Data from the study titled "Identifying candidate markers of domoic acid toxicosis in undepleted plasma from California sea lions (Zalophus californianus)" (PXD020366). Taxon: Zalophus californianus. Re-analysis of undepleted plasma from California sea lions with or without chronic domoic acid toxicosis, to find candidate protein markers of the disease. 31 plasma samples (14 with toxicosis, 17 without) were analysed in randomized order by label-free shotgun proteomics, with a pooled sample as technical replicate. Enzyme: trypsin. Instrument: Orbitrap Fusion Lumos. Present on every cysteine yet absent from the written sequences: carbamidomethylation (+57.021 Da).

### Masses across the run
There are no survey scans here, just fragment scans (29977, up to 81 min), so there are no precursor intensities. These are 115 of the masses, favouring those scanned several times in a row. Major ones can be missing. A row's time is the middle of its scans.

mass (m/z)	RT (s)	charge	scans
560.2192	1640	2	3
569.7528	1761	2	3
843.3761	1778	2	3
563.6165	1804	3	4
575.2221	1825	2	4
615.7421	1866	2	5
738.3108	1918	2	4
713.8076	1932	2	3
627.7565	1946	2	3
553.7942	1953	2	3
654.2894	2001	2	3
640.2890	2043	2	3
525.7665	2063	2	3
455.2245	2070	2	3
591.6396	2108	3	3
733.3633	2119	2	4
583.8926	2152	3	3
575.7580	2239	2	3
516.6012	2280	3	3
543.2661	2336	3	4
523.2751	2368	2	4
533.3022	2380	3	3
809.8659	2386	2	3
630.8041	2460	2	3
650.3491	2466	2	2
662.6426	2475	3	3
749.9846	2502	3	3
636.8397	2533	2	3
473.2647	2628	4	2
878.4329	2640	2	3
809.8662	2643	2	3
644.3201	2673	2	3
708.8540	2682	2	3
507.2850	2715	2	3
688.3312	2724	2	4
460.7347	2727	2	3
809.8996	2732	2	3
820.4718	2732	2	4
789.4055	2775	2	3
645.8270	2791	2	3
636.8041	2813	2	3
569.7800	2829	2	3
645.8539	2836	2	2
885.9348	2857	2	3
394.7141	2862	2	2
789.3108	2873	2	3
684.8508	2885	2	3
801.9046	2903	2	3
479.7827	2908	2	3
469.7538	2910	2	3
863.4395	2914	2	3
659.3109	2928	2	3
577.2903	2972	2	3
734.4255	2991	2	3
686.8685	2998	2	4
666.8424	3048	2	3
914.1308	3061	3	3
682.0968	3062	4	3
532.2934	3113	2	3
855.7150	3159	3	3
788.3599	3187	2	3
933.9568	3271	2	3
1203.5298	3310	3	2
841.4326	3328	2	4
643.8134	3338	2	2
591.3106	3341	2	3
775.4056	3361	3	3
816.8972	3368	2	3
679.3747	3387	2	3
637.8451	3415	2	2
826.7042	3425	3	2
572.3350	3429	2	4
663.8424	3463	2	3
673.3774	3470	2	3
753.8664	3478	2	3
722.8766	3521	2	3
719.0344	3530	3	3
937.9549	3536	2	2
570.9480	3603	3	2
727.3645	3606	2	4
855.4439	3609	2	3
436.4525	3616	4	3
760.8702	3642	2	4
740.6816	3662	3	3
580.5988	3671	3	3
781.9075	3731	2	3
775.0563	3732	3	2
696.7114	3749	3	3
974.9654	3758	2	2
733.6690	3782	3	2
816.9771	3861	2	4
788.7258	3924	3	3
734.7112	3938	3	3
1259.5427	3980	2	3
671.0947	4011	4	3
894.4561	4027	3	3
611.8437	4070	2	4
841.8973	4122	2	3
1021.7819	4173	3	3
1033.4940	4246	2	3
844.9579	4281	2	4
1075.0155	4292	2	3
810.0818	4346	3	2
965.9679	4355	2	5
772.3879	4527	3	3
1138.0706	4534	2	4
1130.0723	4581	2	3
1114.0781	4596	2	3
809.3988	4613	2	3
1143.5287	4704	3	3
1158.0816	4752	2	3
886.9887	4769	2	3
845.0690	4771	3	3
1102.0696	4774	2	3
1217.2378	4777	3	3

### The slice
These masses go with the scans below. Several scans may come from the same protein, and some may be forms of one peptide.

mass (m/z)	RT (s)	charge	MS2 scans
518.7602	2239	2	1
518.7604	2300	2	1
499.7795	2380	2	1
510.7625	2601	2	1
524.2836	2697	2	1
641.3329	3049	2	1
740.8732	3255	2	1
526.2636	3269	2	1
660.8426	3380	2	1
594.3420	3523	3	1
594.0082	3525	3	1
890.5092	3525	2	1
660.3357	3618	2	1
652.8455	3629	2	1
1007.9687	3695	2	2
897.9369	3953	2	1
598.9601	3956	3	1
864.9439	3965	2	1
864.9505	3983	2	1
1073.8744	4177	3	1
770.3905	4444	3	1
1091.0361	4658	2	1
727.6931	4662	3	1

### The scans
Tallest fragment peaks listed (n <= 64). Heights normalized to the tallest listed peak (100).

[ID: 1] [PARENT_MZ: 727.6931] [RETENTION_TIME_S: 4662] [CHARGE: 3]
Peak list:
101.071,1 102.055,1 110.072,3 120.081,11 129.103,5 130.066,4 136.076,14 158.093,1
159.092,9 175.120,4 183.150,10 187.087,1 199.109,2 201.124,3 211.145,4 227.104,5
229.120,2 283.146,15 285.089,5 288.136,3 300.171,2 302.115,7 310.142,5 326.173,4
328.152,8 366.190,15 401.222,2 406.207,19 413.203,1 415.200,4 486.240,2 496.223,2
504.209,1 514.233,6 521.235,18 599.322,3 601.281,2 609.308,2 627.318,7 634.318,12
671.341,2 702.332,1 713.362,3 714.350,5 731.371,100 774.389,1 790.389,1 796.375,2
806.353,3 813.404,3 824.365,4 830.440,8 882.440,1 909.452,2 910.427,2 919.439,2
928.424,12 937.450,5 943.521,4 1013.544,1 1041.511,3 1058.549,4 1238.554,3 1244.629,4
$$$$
Match: YFPETWIWDLVPLDSSGR [99%]
From: Pregnancy zone protein-like isoform X1 (LOC113922136, A0A6J2D000)
Fragment assignments:
ion	m/z
immonium E	102.055
immonium F	120.081
immonium Y	136.076
y1-NH3	158.093
immonium W	159.092
y1	175.120
int(PL-CO)	183.150
int(PE-CO)	199.109
int(DL-CO)	201.124
int(PL)	211.145
int(PE)	227.104
int(DL)	229.120
a2	283.146
int(TW)	288.136
int(WI)	300.171
int(WD)	302.115
int(PET-H2O)	310.142
int(PLD)	326.173
int(PET)	328.152
y7^2	366.190
int(TWI)	401.222
y4	406.207
int(PLDS)	413.203
int(IWD)	415.200
y5-NH3	504.209
int(PETW)	514.233
y5	521.235
int(WIWD)	601.281
int(PETWI)	627.318
y6	634.318
y7-H2O	713.362
y7-NH3	714.350
y7	731.371
a6	796.375
b6-H2O	806.353
b6	824.365
y8	830.440
a7	909.452
b7-H2O	919.439
b7	937.450
y9	943.521
y10	1058.549
b9	1238.554
y11	1244.629

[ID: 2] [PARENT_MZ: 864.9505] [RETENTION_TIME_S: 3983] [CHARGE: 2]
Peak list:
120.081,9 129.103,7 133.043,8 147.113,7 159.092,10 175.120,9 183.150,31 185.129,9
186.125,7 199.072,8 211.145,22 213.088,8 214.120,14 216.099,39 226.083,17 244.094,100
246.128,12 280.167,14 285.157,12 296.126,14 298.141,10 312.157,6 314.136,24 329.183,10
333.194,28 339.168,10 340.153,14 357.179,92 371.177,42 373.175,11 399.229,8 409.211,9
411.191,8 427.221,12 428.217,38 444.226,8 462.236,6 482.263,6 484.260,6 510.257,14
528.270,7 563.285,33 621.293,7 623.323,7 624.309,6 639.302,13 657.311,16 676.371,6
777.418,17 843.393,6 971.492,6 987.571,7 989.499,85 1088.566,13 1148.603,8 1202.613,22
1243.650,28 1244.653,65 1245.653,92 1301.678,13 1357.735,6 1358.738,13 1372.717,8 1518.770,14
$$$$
Match: NELAVNVPDTITEWK [90%]
From: Pregnancy zone protein-like isoform X1 (LOC113922136, A0A6J2D000)
Fragment assignments:
ion	m/z
y1-H2O	129.103
y1	147.113
immonium W	159.092
int(LA)	185.129
int(VN-CO)	186.125
int(PD)	213.088
int(VN)	214.120
a2	216.099
b2-H2O	226.083
b2	244.094
int(AVN)	285.157
int(PDT-H2O)	296.126
int(VPD)	312.157
int(PDT)	314.136
a3	329.183
y2	333.194
b3-H2O	339.168
b3-NH3	340.153
b3	357.179
b4-NH3	411.191
int(PDTI)	427.221
b4	428.217
y3-H2O	444.226
y3	462.236
b5-NH3	510.257
int(PDTIT)	528.270
y4	563.285
b6-H2O	623.323
int(PDTITE)	657.311
y5	676.371
y6	777.418
y8-H2O	971.492
y8	989.499
y9	1088.566
b11-H2O	1148.603
y10	1202.613
y11	1301.678
y12	1372.717

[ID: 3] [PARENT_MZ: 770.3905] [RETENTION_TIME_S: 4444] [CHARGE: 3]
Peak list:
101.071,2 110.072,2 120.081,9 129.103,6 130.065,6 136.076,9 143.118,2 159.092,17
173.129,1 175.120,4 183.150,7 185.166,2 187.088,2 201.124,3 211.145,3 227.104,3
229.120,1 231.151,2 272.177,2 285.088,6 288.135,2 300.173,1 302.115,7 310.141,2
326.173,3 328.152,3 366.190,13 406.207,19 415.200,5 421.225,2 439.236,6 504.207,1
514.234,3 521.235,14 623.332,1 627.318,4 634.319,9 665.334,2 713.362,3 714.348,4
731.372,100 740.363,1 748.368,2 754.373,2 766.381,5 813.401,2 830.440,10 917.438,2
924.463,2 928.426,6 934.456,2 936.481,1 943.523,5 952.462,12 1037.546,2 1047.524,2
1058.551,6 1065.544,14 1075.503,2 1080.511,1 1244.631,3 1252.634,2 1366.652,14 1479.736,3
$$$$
Against scan 1, this peptide measures about 128.09 Da heavier. The peaks in common include that scan's y5, y6, y7, y7^2, y8, y9, y10 and y11. Shifted by that mass: that scan's b6 to 952.462 (b7 here), b7 to 1065.544 (b8 here), b9 to 1366.652 (b10 here).
Match: KYFPETWIWDLVPLDSSGR [99%]
From: Pregnancy zone protein-like isoform X1 (LOC113922136, A0A6J2D000)
Fragment assignments:
ion	m/z
immonium F	120.081
immonium Y	136.076
immonium W	159.092
y1	175.120
int(PL-CO)	183.150
int(DL-CO)	201.124
int(PL)	211.145
int(PE)	227.104
int(DL)	229.120
int(WI-CO)	272.177
int(TW)	288.135
int(WI)	300.173
int(WD)	302.115
int(PET-H2O)	310.141
int(PLD)	326.173
int(PET)	328.152
y7^2	366.190
y4	406.207
int(IWD)	415.200
b3-H2O	421.225
b3	439.236
y5-NH3	504.207
int(PETW)	514.234
y5	521.235
int(PETWI)	627.318
y6	634.319
b5	665.334
y7-H2O	713.362
y7-NH3	714.348
y7	731.372
b6-H2O	748.368
b6	766.381
int(PETWIW)	813.401
y8	830.440
a7	924.463
b7-H2O	934.456
y9	943.523
b7	952.462
a8	1037.546
y10	1058.551
b8	1065.544
y11	1244.631
b10	1366.652
b11	1479.736

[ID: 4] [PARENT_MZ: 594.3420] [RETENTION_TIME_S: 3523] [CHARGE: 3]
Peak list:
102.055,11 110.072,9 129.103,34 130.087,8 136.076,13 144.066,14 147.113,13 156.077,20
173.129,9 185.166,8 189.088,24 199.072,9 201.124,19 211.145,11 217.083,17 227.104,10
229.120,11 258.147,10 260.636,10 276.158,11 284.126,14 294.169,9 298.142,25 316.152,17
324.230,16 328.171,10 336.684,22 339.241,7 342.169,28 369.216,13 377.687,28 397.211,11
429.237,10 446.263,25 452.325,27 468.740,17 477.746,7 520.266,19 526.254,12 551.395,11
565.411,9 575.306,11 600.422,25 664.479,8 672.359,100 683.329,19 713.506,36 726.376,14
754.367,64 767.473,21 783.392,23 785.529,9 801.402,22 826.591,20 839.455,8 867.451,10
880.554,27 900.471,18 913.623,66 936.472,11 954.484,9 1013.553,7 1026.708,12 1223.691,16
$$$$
Match: DTVIKPLLVEPEGIEK at M+1 [99%]
From: Pregnancy zone protein-like isoform X1 (LOC113922136, A0A6J2D000)
Fragment assignments:
ion	m/z
immonium E	102.055
y1-H2O	129.103
y1-NH3	130.087
y1	147.113
a2	189.088
b2-H2O	199.072
b2	217.083
y2-H2O	258.147
y2	276.158
int(PEG)	284.126
b3-H2O	298.142
b3	316.152
int(PLL)	324.230
y6-NH3^2	328.171
y6^2	336.684
int(IKP)	339.241
int(PEGI)	397.211
b4	429.237
y4	446.263
int(IKPL)	452.325
int(PEGIE)	526.254
y5	575.306
y6	672.359
b7	767.473
y7-H2O	783.392
y7	801.402
b8	880.554
y8	900.471
y9	1013.553
y11	1223.691

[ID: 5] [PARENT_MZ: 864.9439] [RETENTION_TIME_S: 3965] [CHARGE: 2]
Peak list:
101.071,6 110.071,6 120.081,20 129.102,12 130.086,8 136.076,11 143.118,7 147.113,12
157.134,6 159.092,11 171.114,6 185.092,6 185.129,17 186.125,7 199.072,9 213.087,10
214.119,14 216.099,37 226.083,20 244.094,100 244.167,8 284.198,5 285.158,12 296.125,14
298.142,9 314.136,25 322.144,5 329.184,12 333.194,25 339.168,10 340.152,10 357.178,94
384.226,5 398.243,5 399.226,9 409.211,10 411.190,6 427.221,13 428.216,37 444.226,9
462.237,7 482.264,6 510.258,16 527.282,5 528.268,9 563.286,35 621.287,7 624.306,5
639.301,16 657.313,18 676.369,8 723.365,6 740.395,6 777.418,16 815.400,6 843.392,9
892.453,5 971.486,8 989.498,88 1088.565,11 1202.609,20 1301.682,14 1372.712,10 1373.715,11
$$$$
Same precursor as scan 2 and at about the same time. The peaks in common include scan 2's y4, y5, y6, y8, y9, y10, y11 and y12.
Match: NELAVNVPDTITEWK [99%]
From: Pregnancy zone protein-like isoform X1 (LOC113922136, A0A6J2D000)
Fragment assignments:
ion	m/z
y1-H2O	129.102
y1-NH3	130.086
int(AV-CO)	143.118
y1	147.113
int(LA-CO)	157.134
immonium W	159.092
int(AV)	171.114
int(PD-CO)	185.092
int(LA)	185.129
int(VN-CO)	186.125
int(PD)	213.087
int(VN)	214.119
a2	216.099
b2-H2O	226.083
b2	244.094
int(LAV)	284.198
int(AVN)	285.158
int(PDT-H2O)	296.125
int(PDT)	314.136
a3	329.184
y2	333.194
b3-H2O	339.168
b3-NH3	340.152
b3	357.178
int(AVNV)	384.226
int(LAVN)	398.243
b4-NH3	411.190
int(PDTI)	427.221
b4	428.216
y3-H2O	444.226
y3	462.237
b5-NH3	510.258
b5	527.282
int(PDTIT)	528.268
y4	563.286
b6-NH3	624.306
int(PDTITE)	657.313
y5	676.369
b7-NH3	723.365
b7	740.395
y6	777.418
y7	892.453
y8-H2O	971.486
y8	989.498
y9	1088.565
y10	1202.609
y11	1301.682
y12	1372.712
y12 isotope	1373.715

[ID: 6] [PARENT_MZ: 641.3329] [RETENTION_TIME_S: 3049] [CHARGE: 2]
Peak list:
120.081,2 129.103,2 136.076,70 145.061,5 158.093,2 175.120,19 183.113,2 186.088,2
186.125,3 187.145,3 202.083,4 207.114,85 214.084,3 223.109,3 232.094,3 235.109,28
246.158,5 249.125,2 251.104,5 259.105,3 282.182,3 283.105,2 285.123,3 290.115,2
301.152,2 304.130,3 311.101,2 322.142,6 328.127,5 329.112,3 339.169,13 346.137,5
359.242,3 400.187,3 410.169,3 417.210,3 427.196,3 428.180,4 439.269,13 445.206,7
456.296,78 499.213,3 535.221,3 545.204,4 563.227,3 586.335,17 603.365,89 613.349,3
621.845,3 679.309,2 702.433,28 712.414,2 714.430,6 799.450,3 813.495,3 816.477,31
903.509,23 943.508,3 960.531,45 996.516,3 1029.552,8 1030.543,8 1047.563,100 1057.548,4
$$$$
Match: AYSGSNVFPLAR [99%]
From: Pregnancy zone protein-like isoform X1 (LOC113922136, A0A6J2D000)
Fragment assignments:
ion	m/z
immonium F	120.081
immonium Y	136.076
int(SG)	145.061
y1-NH3	158.093
y1	175.120
int(SN)	202.083
a2	207.114
int(SGS-H2O)	214.084
int(YS-CO)	223.109
int(SGS)	232.094
b2	235.109
y2	246.158
int(YS)	251.104
int(GSN)	259.105
int(PLA)	282.182
int(SNV)	301.152
b3-H2O	304.130
b3	322.142
int(SGSN)	346.137
y3	359.242
y4-NH3	439.269
y4	456.296
y5-NH3	586.335
y5	603.365
b7	679.309
y6	702.433
y7-NH3	799.450
y7	816.477
y8	903.509
y9-NH3	943.508
y9	960.531
y10-H2O	1029.552
y10-NH3	1030.543
y10	1047.563

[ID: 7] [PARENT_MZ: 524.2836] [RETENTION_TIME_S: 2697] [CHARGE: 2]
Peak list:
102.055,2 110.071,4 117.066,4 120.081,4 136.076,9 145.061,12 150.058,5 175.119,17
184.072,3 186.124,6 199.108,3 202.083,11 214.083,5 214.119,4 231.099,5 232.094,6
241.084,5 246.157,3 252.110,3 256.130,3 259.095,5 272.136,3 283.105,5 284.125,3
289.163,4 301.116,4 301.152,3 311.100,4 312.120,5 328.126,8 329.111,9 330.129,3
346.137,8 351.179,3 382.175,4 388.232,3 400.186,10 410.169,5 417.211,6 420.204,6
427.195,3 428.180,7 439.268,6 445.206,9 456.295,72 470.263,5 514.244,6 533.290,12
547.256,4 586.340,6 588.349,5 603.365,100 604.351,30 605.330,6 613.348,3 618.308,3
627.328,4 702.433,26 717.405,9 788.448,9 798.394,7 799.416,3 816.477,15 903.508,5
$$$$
Compared with scan 6, the neutral mass is about 234.10 Da lighter. The peaks in common include that scan's y1, y2, y4, y5, y6, y7 and y8. Moved by the same mass: scan 6's b7 to 445.206 (b5 here).
Match: SGSNVFPLAR [99%]
From: Pregnancy zone protein-like isoform X1 (LOC113922136, A0A6J2D000)
Fragment assignments:
ion	m/z
a2	117.066
immonium F	120.081
b2	145.061
y1	175.119
int(SN-H2O)	184.072
int(NV-CO)	186.124
int(SN)	202.083
b3-H2O	214.083
int(NV)	214.119
b3	232.094
y2	246.157
int(SNV)	301.152
b4-H2O	328.126
b4-NH3	329.111
b4	346.137
a5	417.211
b5-H2O	427.195
b5-NH3	428.180
y4-NH3	439.268
b5	445.206
y4	456.295
y5-NH3	586.340
y5	603.365
y6	702.433
y7	816.477
y8	903.508

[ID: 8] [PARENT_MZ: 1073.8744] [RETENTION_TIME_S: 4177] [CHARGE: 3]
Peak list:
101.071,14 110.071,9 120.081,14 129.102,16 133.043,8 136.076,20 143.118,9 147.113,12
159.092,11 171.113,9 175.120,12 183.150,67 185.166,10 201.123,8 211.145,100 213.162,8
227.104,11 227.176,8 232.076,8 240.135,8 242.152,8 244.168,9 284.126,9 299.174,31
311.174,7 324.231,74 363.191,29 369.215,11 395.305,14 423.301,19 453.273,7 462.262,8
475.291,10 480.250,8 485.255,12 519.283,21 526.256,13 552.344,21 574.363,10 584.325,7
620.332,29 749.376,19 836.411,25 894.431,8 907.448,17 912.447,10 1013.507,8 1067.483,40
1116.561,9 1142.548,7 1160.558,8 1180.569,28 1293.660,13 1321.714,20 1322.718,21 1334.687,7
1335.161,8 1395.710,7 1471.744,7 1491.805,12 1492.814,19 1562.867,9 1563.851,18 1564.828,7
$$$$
Match: PLLVEPEGIEKEETFNTLLCASETGVSEK [99%]
From: Pregnancy zone protein-like isoform X1 (LOC113922136, A0A6J2D000)
Fragment assignments:
ion	m/z
immonium F	120.081
y1-H2O	129.102
immonium C(cam)	133.043
int(GI-CO)	143.118
y1	147.113
int(GI)	171.113
a2	183.150
int(LV-CO)	185.166
b2	211.145
int(LV)	213.162
int(EP)	227.104
int(LL)	227.176
int(CA)	232.076
int(PEG)	284.126
b3	324.231
y3	363.191
a4	395.305
b4	423.301
y4	462.262
y5	519.283
int(PEGIE)	526.256
b5	552.344
y6	620.332
y7	749.376
y8	836.411
y9	907.448
y10	1067.483
y11	1180.569
y12	1293.660
b14	1564.828

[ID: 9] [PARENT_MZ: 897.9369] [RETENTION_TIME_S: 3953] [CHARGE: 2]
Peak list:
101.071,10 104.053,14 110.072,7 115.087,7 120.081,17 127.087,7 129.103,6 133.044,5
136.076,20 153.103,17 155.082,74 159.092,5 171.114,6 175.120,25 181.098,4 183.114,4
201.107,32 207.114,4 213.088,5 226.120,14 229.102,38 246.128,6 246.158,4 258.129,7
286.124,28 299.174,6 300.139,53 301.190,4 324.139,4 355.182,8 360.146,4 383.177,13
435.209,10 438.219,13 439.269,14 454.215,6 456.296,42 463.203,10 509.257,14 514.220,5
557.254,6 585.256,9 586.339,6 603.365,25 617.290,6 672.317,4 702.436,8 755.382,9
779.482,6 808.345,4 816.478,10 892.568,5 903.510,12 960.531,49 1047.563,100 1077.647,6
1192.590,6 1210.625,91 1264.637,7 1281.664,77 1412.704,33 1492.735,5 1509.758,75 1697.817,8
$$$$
Relative to scan 6, this peptide measures about 513.21 Da heavier. Shared peaks include that scan's y2, y4, y5, y6, y7, y8, y9 and y10.
Match: PGMPMAYSGSNVFPLAR [99%]
From: Pregnancy zone protein-like isoform X1 (LOC113922136, A0A6J2D000)
Fragment assignments:
ion	m/z
immonium M	104.053
immonium F	120.081
a2	127.087
immonium Y	136.076
b2	155.082
y1	175.120
int(MP-CO)	201.107
int(MP)	229.102
y2	246.158
a3	258.129
b3	286.124
int(PMA)	300.139
a4	355.182
int(MPM)	360.146
b4	383.177
y4-NH3	439.269
y4	456.296
int(PMAY)	463.203
b5	514.220
b6	585.256
y5-NH3	586.339
y5	603.365
y6	702.436
y14^2	755.382
y7	816.478
y8	903.510
y9	960.531
y10	1047.563
y11	1210.625
y12-NH3	1264.637
y12	1281.664
y13	1412.704
y14-NH3	1492.735
y14	1509.758
y16	1697.817

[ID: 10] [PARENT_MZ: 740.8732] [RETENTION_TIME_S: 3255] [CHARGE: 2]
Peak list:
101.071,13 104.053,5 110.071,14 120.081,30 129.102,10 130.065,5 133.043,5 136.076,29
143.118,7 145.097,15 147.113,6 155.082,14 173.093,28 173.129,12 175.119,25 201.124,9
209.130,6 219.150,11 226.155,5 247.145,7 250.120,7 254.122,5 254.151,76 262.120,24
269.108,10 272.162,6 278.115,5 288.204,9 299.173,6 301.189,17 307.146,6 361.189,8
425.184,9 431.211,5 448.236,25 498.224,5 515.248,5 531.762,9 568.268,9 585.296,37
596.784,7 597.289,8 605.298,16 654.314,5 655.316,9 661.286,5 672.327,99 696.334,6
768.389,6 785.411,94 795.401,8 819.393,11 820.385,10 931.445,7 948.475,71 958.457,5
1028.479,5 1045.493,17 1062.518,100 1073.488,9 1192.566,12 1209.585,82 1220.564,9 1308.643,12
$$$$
Match: ATVFNYLSHCIR [99%]
From: Pregnancy zone protein-like isoform X1 (LOC113922136, A0A6J2D000)
Fragment assignments:
ion	m/z
immonium H	110.071
immonium F	120.081
immonium C(cam)	133.043
immonium Y	136.076
a2	145.097
b2-H2O	155.082
b2	173.093
int(TV-CO)	173.129
y1	175.119
int(TV)	201.124
int(VF-CO)	219.150
int(VF)	247.145
int(NY-CO)	250.120
b3-H2O	254.151
int(FN)	262.120
b3	272.162
int(NY)	278.115
y2	288.204
int(VFN)	361.189
int(FNY)	425.184
y3-NH3	431.211
y3	448.236
y8^2	531.762
y4-NH3	568.268
y4	585.296
y9-NH3^2	596.784
y9-NH3^2 isotope	597.289
y9^2	605.298
y5-H2O	654.314
y5	672.327
b6	696.334
y6-NH3	768.389
y6	785.411
y7-NH3	931.445
y7	948.475
y8-NH3	1045.493
y8	1062.518
y9-NH3	1192.566
y9	1209.585

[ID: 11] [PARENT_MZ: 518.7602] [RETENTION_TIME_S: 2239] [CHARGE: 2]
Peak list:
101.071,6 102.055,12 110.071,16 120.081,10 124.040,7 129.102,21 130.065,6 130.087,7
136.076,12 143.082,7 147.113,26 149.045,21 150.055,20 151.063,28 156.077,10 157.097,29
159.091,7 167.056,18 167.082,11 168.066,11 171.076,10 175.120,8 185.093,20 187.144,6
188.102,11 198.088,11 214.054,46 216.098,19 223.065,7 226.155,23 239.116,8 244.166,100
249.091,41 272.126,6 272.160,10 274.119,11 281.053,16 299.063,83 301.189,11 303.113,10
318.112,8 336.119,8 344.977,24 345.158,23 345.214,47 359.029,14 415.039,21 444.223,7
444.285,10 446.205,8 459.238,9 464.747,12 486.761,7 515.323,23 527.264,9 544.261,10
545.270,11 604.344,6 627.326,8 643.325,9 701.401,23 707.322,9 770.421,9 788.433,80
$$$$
Match: TM(+15.99)SWAVTPK [99%]
From: Pregnancy zone protein-like isoform X1 (LOC113922136, A0A6J2D000)
Fragment assignments:
ion	m/z
y1-H2O	129.102
y1-NH3	130.087
y1	147.113
immonium W	159.091
b2-CH4SO	185.093
y2-H2O	226.155
y2	244.166
b2	249.091
b3-CH4SO	272.126
int(AVT)	272.160
b3-H2O	318.112
b3	336.119
int(SWA)	345.158
y3	345.214
int(SWAV)	444.223
y4	444.285
y8-H2O^2	459.238
prec-CH4SO^2	486.761
y5	515.323
y6	701.401
y7-H2O	770.421
y7	788.433

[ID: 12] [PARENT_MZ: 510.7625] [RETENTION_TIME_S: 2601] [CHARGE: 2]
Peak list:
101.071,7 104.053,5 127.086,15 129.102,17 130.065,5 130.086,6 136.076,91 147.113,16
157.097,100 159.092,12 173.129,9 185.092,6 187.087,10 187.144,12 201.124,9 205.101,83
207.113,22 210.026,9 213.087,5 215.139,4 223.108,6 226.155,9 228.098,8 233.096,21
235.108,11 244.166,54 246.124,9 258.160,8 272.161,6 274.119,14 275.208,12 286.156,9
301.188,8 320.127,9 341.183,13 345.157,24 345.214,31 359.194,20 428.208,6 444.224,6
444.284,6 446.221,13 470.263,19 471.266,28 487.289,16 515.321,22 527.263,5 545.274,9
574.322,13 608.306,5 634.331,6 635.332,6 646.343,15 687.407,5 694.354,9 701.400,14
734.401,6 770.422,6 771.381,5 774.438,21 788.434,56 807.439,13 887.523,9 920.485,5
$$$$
Against scan 11, this peptide measures about 16.00 Da lighter. Shared peaks include scan 11's y1, y2, y3, y4, y5, y6 and y7. Moved by the same mass: scan 11's b2 to 233.096, b3 to 320.127.
Match: TMSWAVTPK [99%]
From: Pregnancy zone protein-like isoform X1 (LOC113922136, A0A6J2D000)
Fragment assignments:
ion	m/z
immonium M	104.053
y1-H2O	129.102
y1-NH3	130.086
y1	147.113
immonium W	159.092
a2	205.101
y2-H2O	226.155
b2	233.096
y2	244.166
y5^2	258.160
int(AVT)	272.161
b3	320.127
int(SWA)	345.157
y3	345.214
int(SWAV)	444.224
y4	444.284
y5	515.321
y6	701.400
y7-H2O	770.422
y7	788.434

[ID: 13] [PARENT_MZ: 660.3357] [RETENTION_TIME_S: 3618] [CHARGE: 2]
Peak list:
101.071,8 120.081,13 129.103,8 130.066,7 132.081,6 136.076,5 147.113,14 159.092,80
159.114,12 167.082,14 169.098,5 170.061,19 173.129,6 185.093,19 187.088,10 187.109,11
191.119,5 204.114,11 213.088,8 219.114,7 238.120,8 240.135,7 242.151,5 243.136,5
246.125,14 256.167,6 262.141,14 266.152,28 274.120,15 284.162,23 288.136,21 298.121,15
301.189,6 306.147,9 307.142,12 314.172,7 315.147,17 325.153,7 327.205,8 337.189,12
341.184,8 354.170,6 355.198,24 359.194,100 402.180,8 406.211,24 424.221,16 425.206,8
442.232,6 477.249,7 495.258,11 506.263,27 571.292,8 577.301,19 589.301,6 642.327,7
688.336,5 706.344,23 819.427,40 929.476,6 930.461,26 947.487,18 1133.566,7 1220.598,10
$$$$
Match: VSWQLEAFPDK [99%]
From: Pregnancy zone protein-like isoform X1 (LOC113922136, A0A6J2D000)
Fragment assignments:
ion	m/z
immonium Q	101.071
immonium F	120.081
y1-H2O	129.103
y1	147.113
immonium W	159.092
a2	159.114
b2-H2O	169.098
int(PD-CO)	185.093
b2	187.109
int(AF-CO)	191.119
int(PD)	213.088
int(AF)	219.114
int(QL)	242.151
int(LE)	243.136
int(SW-CO)	246.125
y2	262.141
int(SW)	274.120
int(LEA)	314.172
int(WQ)	315.147
y3-H2O	341.184
y3	359.194
int(SWQ)	402.180
int(QLEA)	442.232
y4	506.263
y5	577.301
y6-H2O	688.336
y6	706.344
y7	819.427
y8-H2O	929.476
y8-NH3	930.461
y8	947.487
y9	1133.566
y10	1220.598

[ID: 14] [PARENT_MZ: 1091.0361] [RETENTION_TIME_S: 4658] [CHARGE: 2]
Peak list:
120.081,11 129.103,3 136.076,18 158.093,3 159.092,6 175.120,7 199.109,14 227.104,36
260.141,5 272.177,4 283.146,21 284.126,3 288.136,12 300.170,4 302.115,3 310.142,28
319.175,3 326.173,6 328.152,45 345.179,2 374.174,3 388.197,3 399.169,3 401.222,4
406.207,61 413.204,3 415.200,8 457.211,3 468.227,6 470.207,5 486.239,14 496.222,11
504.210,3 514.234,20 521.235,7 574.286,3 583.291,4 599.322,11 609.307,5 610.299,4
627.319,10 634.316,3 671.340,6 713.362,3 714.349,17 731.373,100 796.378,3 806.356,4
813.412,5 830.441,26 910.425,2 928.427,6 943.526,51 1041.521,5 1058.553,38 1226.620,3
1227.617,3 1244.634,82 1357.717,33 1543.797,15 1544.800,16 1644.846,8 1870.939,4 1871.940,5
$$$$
The same neutral mass as scan 1, at another charge and at about the same time. Recurring here: that scan's y4, y5, y6, y7, y8, y9, y10 and y11.
Match: YFPETWIWDLVPLDSSGR [99%]
From: Pregnancy zone protein-like isoform X1 (LOC113922136, A0A6J2D000)
Fragment assignments:
ion	m/z
immonium F	120.081
immonium Y	136.076
y1-NH3	158.093
immonium W	159.092
y1	175.120
int(PE-CO)	199.109
int(PE)	227.104
int(TW-CO)	260.141
int(WI-CO)	272.177
a2	283.146
int(TW)	288.136
int(WI)	300.170
int(WD)	302.115
int(PET-H2O)	310.142
y3	319.175
int(PLD)	326.173
int(PET)	328.152
int(FPE)	374.174
y4-H2O	388.197
int(TWI)	401.222
y4	406.207
int(PLDS)	413.204
int(IWD)	415.200
y5-NH3	504.210
int(PETW)	514.234
y5	521.235
int(PETWI)	627.319
y6	634.316
y7-H2O	713.362
y7-NH3	714.349
y7	731.373
b6-H2O	806.356
y8-NH3	813.412
y8	830.441
y9	943.526
y10-NH3	1041.521
y10	1058.553
y11-H2O	1226.620
y11-NH3	1227.617
y11	1244.634
y12	1357.717
y13	1543.797
y13 isotope	1544.800
y14	1644.846
y16	1870.939
y16 isotope	1871.940

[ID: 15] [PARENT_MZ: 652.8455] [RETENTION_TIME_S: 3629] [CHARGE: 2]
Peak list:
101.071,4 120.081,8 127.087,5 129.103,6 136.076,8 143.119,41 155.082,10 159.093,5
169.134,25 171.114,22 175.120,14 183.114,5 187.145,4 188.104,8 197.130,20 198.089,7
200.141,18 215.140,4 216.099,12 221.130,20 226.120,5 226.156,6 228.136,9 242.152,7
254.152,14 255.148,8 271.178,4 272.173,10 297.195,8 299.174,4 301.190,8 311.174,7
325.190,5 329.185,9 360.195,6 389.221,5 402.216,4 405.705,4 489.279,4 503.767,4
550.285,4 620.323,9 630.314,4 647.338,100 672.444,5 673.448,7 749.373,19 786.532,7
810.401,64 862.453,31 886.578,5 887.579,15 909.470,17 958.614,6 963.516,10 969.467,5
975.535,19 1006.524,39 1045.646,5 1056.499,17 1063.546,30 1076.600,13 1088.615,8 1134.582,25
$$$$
Match: GIAGPVYPMFPR [99%]
From: Pregnancy zone protein-like isoform X1 (LOC113922136, A0A6J2D000)
Fragment assignments:
ion	m/z
immonium F	120.081
int(GP-CO)	127.087
immonium Y	136.076
a2	143.119
int(GP)	155.082
int(PV-CO)	169.134
b2	171.114
y1	175.120
int(PV)	197.130
int(AGP)	226.120
b3	242.152
int(GPV)	254.152
y2-NH3	255.148
a4	271.178
y2	272.173
b4	299.174
int(AGPV)	325.190
int(PVY)	360.195
y3-NH3	402.216
y6^2	405.705
y8^2	503.767
y4	550.285
y5-NH3	630.314
y5	647.338
y6	810.401
y7	909.470
y8	1006.524
y9	1063.546
y10	1134.582

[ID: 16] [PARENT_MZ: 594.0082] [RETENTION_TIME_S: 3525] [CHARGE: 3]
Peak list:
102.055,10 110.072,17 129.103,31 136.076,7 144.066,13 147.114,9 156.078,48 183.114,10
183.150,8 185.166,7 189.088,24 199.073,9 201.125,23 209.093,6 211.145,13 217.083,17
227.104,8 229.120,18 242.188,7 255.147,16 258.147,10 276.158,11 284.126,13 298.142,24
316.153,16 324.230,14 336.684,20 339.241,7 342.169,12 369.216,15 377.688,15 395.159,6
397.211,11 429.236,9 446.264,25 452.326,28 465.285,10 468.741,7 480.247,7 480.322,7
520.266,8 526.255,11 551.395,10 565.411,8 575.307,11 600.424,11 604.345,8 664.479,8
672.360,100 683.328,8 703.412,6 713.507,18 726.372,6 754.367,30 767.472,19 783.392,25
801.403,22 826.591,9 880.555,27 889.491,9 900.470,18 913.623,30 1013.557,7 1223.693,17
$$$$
Match: DTVIKPLLVEPEGIEK [99%]
From: Pregnancy zone protein-like isoform X1 (LOC113922136, A0A6J2D000)
Fragment assignments:
ion	m/z
immonium E	102.055
y1-H2O	129.103
y1	147.114
int(TV-H2O)	183.114
int(PL-CO)	183.150
a2	189.088
b2-H2O	199.073
int(TV)	201.125
int(EP-H2O)	209.093
int(PL)	211.145
b2	217.083
int(EP)	227.104
int(VE)	229.120
int(IK)	242.188
y2-H2O	258.147
y2	276.158
int(PEG)	284.126
b3-H2O	298.142
b3	316.153
int(PLL)	324.230
y6^2	336.684
int(IKP)	339.241
int(PEGI)	397.211
b4	429.236
y4	446.264
int(IKPL)	452.326
int(PEGIE)	526.255
y5	575.307
y6	672.360
b7	767.472
y7-H2O	783.392
y7	801.403
b8	880.555
y8	900.470
y9	1013.557
y11	1223.693
Further peaks fit a co-eluting peptide: RHPEYAISLLLRLAK, charge 3, m/z 594.02; its peaks: b4 520.266, y5 600.424, b5 683.328, y6 713.507, b6 754.367, y7 826.591, y8 913.623

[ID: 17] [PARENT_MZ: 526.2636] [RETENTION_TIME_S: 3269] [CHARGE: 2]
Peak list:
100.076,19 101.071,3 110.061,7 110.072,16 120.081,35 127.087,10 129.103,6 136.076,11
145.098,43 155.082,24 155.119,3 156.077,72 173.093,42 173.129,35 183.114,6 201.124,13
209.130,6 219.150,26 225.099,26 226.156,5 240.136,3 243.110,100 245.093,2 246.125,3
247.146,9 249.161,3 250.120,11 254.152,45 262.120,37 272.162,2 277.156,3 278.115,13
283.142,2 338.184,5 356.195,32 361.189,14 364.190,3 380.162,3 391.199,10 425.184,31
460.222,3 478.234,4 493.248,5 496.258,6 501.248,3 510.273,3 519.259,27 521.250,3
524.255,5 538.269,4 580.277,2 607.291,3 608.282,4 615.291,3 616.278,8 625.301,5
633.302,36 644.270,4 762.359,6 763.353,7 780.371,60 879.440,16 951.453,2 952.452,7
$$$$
Relative to scan 10, this peptide measures about 429.22 Da lighter. The peaks in common include that scan's b2 and b3. Moved by the same mass: scan 10's y4 to 156.077 (y1 here), y5 to 243.110 (y2 here), y6 to 356.195 (y3 here), y7 to 519.259 (y4 here), y8 to 633.302 (y5 here).
Match: ATVFNYLSH [99%]
From: Pregnancy zone protein-like isoform X1 (LOC113922136, A0A6J2D000)
Fragment assignments:
ion	m/z
immonium H	110.072
immonium F	120.081
immonium Y	136.076
a2	145.098
b2-H2O	155.082
y1	156.077
b2	173.093
int(TV-CO)	173.129
int(TV-H2O)	183.114
int(TV)	201.124
int(VF-CO)	219.150
y2-H2O	225.099
y2	243.110
int(VF)	247.146
int(YL-CO)	249.161
int(NY-CO)	250.120
b3-H2O	254.152
int(FN)	262.120
b3	272.162
int(YL)	277.156
int(NY)	278.115
y3-H2O	338.184
y3	356.195
int(VFN)	361.189
int(YLS)	364.190
int(NYL)	391.199
int(FNY)	425.184
int(NYLS)	478.234
y4-H2O	501.248
y4	519.259
int(VFNY)	524.255
int(FNYL)	538.269
y5-H2O	615.291
y5-NH3	616.278
y5	633.302
y6-H2O	762.359
y6	780.371
y7	879.440

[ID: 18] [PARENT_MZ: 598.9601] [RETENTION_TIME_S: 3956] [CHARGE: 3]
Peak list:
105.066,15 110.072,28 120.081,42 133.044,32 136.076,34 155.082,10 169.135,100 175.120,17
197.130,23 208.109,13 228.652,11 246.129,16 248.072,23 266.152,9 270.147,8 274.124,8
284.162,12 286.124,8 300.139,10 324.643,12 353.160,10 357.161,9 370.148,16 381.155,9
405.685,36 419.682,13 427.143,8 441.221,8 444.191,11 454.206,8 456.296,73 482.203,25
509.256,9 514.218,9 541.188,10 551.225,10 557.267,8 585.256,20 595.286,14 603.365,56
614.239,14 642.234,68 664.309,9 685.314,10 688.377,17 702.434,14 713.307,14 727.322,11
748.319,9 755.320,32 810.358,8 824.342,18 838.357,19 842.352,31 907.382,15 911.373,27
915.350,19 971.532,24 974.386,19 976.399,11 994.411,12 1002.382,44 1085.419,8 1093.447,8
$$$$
Same neutral mass as scan 9, in a different charge state and at about the same time. The peaks in common include that scan's b2, b3, b5, b6, y1, y4, y5 and y6.
Match: PGMPMAYSGSNVFPLAR [99%]
From: Pregnancy zone protein-like isoform X1 (LOC113922136, A0A6J2D000)
Fragment assignments:
ion	m/z
immonium F	120.081
immonium Y	136.076
b2	155.082
y1	175.120
y4^2	228.652
b3	286.124
int(PMA)	300.139
y4	456.296
b5	514.218
b6	585.256
y5	603.365
y6	702.434
b7	748.319
b11	1093.447

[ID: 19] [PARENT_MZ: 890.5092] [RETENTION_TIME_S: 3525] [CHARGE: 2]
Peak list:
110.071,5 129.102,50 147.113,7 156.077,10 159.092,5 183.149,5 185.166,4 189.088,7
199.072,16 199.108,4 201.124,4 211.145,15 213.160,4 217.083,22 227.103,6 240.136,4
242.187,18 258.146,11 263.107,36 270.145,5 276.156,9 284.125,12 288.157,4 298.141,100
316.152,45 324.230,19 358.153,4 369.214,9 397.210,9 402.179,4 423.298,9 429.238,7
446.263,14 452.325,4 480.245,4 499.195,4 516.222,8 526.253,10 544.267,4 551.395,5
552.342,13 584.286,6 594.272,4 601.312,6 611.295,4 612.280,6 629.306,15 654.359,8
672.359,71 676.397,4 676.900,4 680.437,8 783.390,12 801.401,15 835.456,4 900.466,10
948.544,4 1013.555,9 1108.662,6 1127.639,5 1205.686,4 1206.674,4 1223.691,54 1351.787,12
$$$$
The same neutral mass as scan 16, in a different charge state and at about the same time. Recurring here: that scan's y1, y2, y4, y6, y7, y8, y9 and y11.
Match: DTVIKPLLVEPEGIEK [99%]
From: Pregnancy zone protein-like isoform X1 (LOC113922136, A0A6J2D000)
Fragment assignments:
ion	m/z
y1-H2O	129.102
y1	147.113
int(PL-CO)	183.149
int(VI-CO)	185.166
a2	189.088
b2-H2O	199.072
int(EP-CO)	199.108
int(TV)	201.124
int(PL)	211.145
int(VI)	213.160
b2	217.083
int(EP)	227.103
int(IK)	242.187
y2-H2O	258.146
y2	276.156
int(PEG)	284.125
a3	288.157
b3-H2O	298.141
b3	316.152
int(PLL)	324.230
int(PEGI)	397.210
int(PLLV)	423.298
b4	429.238
y4	446.263
int(IKPL)	452.325
int(PEGIE)	526.253
int(PLLVE)	552.342
y6	672.359
y12^2	676.397
y12^2 isotope	676.900
y7-H2O	783.390
y7	801.401
y8	900.466
y9	1013.555
b10	1108.662
y11-H2O	1205.686
y11-NH3	1206.674
y11	1223.691
y12	1351.787

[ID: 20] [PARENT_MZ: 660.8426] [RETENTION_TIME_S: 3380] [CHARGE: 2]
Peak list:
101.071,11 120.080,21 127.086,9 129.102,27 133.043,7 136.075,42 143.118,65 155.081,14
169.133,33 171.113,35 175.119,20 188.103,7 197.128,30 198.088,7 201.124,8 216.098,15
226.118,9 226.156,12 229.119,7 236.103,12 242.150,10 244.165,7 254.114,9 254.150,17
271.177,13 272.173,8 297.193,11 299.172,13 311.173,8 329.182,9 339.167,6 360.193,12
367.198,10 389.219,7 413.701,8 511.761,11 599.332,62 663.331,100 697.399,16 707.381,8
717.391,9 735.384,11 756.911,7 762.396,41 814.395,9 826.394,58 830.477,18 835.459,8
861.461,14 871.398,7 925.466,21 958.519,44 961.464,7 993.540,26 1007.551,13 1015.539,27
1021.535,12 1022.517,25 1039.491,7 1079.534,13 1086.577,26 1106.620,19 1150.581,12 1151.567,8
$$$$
Compared with scan 15, this peptide measures about 15.99 Da heavier. Shared peaks include scan 15's b2, b3, b4, y1 and y2. Shifted by that mass, divided by the ion's charge: that scan's y5 to 663.331, y6 to 826.394, y6^2 to 413.701, y7 to 925.466, y8 to 1022.517.
Match: GIAGPVYPM(+15.99)FPR [99%]
From: Pregnancy zone protein-like isoform X1 (LOC113922136, A0A6J2D000)
Fragment assignments:
ion	m/z
immonium F	120.080
immonium Y	136.075
a2	143.118
b2	171.113
y1	175.119
int(AGP)	226.118
b3	242.150
int(GPV)	254.150
a4	271.177
y2	272.173
b4	299.172
int(PVY)	360.193
y6^2	413.701
y8^2	511.761
y5-CH4SO	599.332
y5	663.331
y6-CH4SO	762.396
y6	826.394
y7-CH4SO	861.461
y7	925.466
y8-CH4SO	958.519
y9-CH4SO	1015.539
y8	1022.517
y9	1079.534
y10-CH4SO	1086.577
y10	1150.581

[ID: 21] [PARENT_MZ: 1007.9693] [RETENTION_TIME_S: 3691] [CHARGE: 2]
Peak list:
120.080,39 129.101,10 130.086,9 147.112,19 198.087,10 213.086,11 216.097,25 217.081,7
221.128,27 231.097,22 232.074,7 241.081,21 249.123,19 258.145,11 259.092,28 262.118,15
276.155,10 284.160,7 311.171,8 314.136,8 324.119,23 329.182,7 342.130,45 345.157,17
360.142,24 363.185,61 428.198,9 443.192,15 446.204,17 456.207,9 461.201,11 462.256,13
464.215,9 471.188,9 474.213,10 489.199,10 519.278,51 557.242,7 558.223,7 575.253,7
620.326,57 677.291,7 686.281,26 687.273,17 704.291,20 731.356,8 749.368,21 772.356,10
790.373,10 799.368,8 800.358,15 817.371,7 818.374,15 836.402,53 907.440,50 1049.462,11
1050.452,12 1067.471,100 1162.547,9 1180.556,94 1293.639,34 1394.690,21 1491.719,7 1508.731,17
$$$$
Compared with scan 8, this peptide measures about 1204.68 Da lighter. Recurring here: scan 8's y5, y6, y7, y8, y9, y10, y11 and y12. Shifted by that mass: scan 8's b14 to 360.142 (b3 here).
Match: EETFNTLLCASETGVSEK [99%]
From: Pregnancy zone protein-like isoform X1 (LOC113922136, A0A6J2D000)
Fragment assignments:
ion	m/z
immonium F	120.080
y1-H2O	129.101
y1-NH3	130.086
y1	147.112
int(NT-H2O)	198.087
int(NT)	216.097
int(SE)	217.081
int(TF-CO)	221.128
a2	231.097
int(CA)	232.074
b2-H2O	241.081
int(TF)	249.123
y2-H2O	258.145
b2	259.092
int(FN)	262.118
y2	276.155
int(NTL-H2O)	311.171
int(NTL)	329.182
b3-H2O	342.130
b3	360.142
y3	363.185
y4	462.256
int(TFNT)	464.215
b4-H2O	489.199
y5	519.278
y6	620.326
b6-H2O	704.291
y7-H2O	731.356
y7	749.368
b7-H2O	817.371
y8	836.402
y9	907.440
y10-H2O	1049.462
y10-NH3	1050.452
y10	1067.471
y11-H2O	1162.547
y11	1180.556
y12	1293.639
y13	1394.690
y14	1508.731

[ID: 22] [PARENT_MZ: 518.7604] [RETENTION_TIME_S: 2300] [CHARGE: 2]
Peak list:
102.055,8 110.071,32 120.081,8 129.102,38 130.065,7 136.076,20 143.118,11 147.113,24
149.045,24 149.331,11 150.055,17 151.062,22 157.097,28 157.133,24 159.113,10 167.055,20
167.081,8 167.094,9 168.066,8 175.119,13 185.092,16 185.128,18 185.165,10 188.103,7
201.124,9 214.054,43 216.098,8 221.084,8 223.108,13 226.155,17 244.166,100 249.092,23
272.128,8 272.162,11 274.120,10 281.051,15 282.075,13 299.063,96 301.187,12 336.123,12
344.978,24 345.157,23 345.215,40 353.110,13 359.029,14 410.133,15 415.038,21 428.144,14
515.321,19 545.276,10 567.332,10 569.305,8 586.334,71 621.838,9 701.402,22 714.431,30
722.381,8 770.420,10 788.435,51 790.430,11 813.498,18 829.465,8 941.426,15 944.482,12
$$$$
The same precursor as scan 11. The peaks in common include that scan's b2, b3, y1, y2, y3, y5, y6 and y7.
Match: TM(+15.99)SWAVTPK [99%]
From: Pregnancy zone protein-like isoform X1 (LOC113922136, A0A6J2D000)
Fragment assignments:
ion	m/z
y1-H2O	129.102
y1	147.113
b2-CH4SO	185.092
y2-H2O	226.155
y2	244.166
b2	249.092
b3-CH4SO	272.128
int(AVT)	272.162
b3	336.123
int(SWA)	345.157
y3	345.215
y5	515.321
y6	701.402
y7-H2O	770.420
y7	788.435

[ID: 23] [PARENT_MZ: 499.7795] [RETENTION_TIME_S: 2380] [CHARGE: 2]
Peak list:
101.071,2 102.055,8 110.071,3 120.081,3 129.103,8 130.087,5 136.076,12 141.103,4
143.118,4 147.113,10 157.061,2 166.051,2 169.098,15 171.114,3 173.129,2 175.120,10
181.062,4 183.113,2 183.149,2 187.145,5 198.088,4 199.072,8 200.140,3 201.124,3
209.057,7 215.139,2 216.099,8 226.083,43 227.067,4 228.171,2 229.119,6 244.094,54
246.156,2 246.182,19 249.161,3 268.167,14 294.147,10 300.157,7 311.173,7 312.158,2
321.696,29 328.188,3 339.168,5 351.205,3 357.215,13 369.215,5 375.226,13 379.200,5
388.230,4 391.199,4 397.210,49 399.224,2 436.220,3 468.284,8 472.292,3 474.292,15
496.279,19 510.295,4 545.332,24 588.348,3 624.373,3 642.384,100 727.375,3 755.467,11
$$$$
Match: ENLPAVEVK [99%]
From: Pregnancy zone protein-like isoform X1 (LOC113922136, A0A6J2D000)
Fragment assignments:
ion	m/z
a1	102.055
y1-H2O	129.103
y1-NH3	130.087
int(PA-CO)	141.103
int(AV-CO)	143.118
y1	147.113
int(PA)	169.098
int(AV)	171.114
int(VE-CO)	201.124
a2	216.099
b2-H2O	226.083
b2-NH3	227.067
y2-H2O	228.171
int(VE)	229.119
b2	244.094
y2	246.182
int(PAV)	268.167
int(AVE)	300.157
y6^2	321.696
int(VEV)	328.188
b3-H2O	339.168
y3-H2O	357.215
y3	375.226
int(PAVE)	397.210
int(AVEV)	399.224
b4-H2O	436.220
y4	474.292
int(PAVEV)	496.279
y5	545.332
y6-H2O	624.373
y6	642.384
y7	755.467

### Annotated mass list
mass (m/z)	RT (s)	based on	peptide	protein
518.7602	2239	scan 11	TM(+15.99)SWAVTPK	Pregnancy zone protein-like isoform X1 (A0A6J2D000)
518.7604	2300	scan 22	TM(+15.99)SWAVTPK	Pregnancy zone protein-like isoform X1 (A0A6J2D000)
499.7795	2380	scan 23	ENLPAVEVK	Pregnancy zone protein-like isoform X1 (A0A6J2D000)
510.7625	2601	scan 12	TMSWAVTPK	Pregnancy zone protein-like isoform X1 (A0A6J2D000)
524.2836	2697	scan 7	SGSNVFPLAR	Pregnancy zone protein-like isoform X1 (A0A6J2D000)
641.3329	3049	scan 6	AYSGSNVFPLAR	Pregnancy zone protein-like isoform X1 (A0A6J2D000)
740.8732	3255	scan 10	ATVFNYLSHCIR	Pregnancy zone protein-like isoform X1 (A0A6J2D000)
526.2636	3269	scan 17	ATVFNYLSH	Pregnancy zone protein-like isoform X1 (A0A6J2D000)
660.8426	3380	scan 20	GIAGPVYPM(+15.99)FPR	Pregnancy zone protein-like isoform X1 (A0A6J2D000)
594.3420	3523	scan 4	DTVIKPLLVEPEGIEK at M+1	Pregnancy zone protein-like isoform X1 (A0A6J2D000)
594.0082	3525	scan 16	DTVIKPLLVEPEGIEK	Pregnancy zone protein-like isoform X1 (A0A6J2D000)
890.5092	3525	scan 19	DTVIKPLLVEPEGIEK	Pregnancy zone protein-like isoform X1 (A0A6J2D000)
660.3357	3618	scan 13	VSWQLEAFPDK	Pregnancy zone protein-like isoform X1 (A0A6J2D000)
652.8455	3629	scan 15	GIAGPVYPMFPR	Pregnancy zone protein-like isoform X1 (A0A6J2D000)
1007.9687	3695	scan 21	EETFNTLLCASETGVSEK	Pregnancy zone protein-like isoform X1 (A0A6J2D000)
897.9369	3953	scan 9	PGMPMAYSGSNVFPLAR	Pregnancy zone protein-like isoform X1 (A0A6J2D000)
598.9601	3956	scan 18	PGMPMAYSGSNVFPLAR	Pregnancy zone protein-like isoform X1 (A0A6J2D000)
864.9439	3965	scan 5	NELAVNVPDTITEWK	Pregnancy zone protein-like isoform X1 (A0A6J2D000)
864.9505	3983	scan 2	NELAVNVPDTITEWK	Pregnancy zone protein-like isoform X1 (A0A6J2D000)
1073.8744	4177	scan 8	PLLVEPEGIEKEETFNTLLCASETGVSEK	Pregnancy zone protein-like isoform X1 (A0A6J2D000)
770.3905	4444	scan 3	KYFPETWIWDLVPLDSSGR	Pregnancy zone protein-like isoform X1 (A0A6J2D000)
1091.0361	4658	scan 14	YFPETWIWDLVPLDSSGR	Pregnancy zone protein-like isoform X1 (A0A6J2D000)
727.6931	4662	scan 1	YFPETWIWDLVPLDSSGR	Pregnancy zone protein-like isoform X1 (A0A6J2D000)

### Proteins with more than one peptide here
- Scans 1, 2, 3, 4, 5, 6, 7, 8, 9, 10, 11, 12, 13, 14, 15, 16, 17, 18, 19, 20, 21, 22 and 23: 15 peptides of Pregnancy zone protein-like isoform X1 (LOC113922136, A0A6J2D000). These scans cover residues 693-730, 735-768, 814-836, 857-865 and 899-932 of its 1478 residues.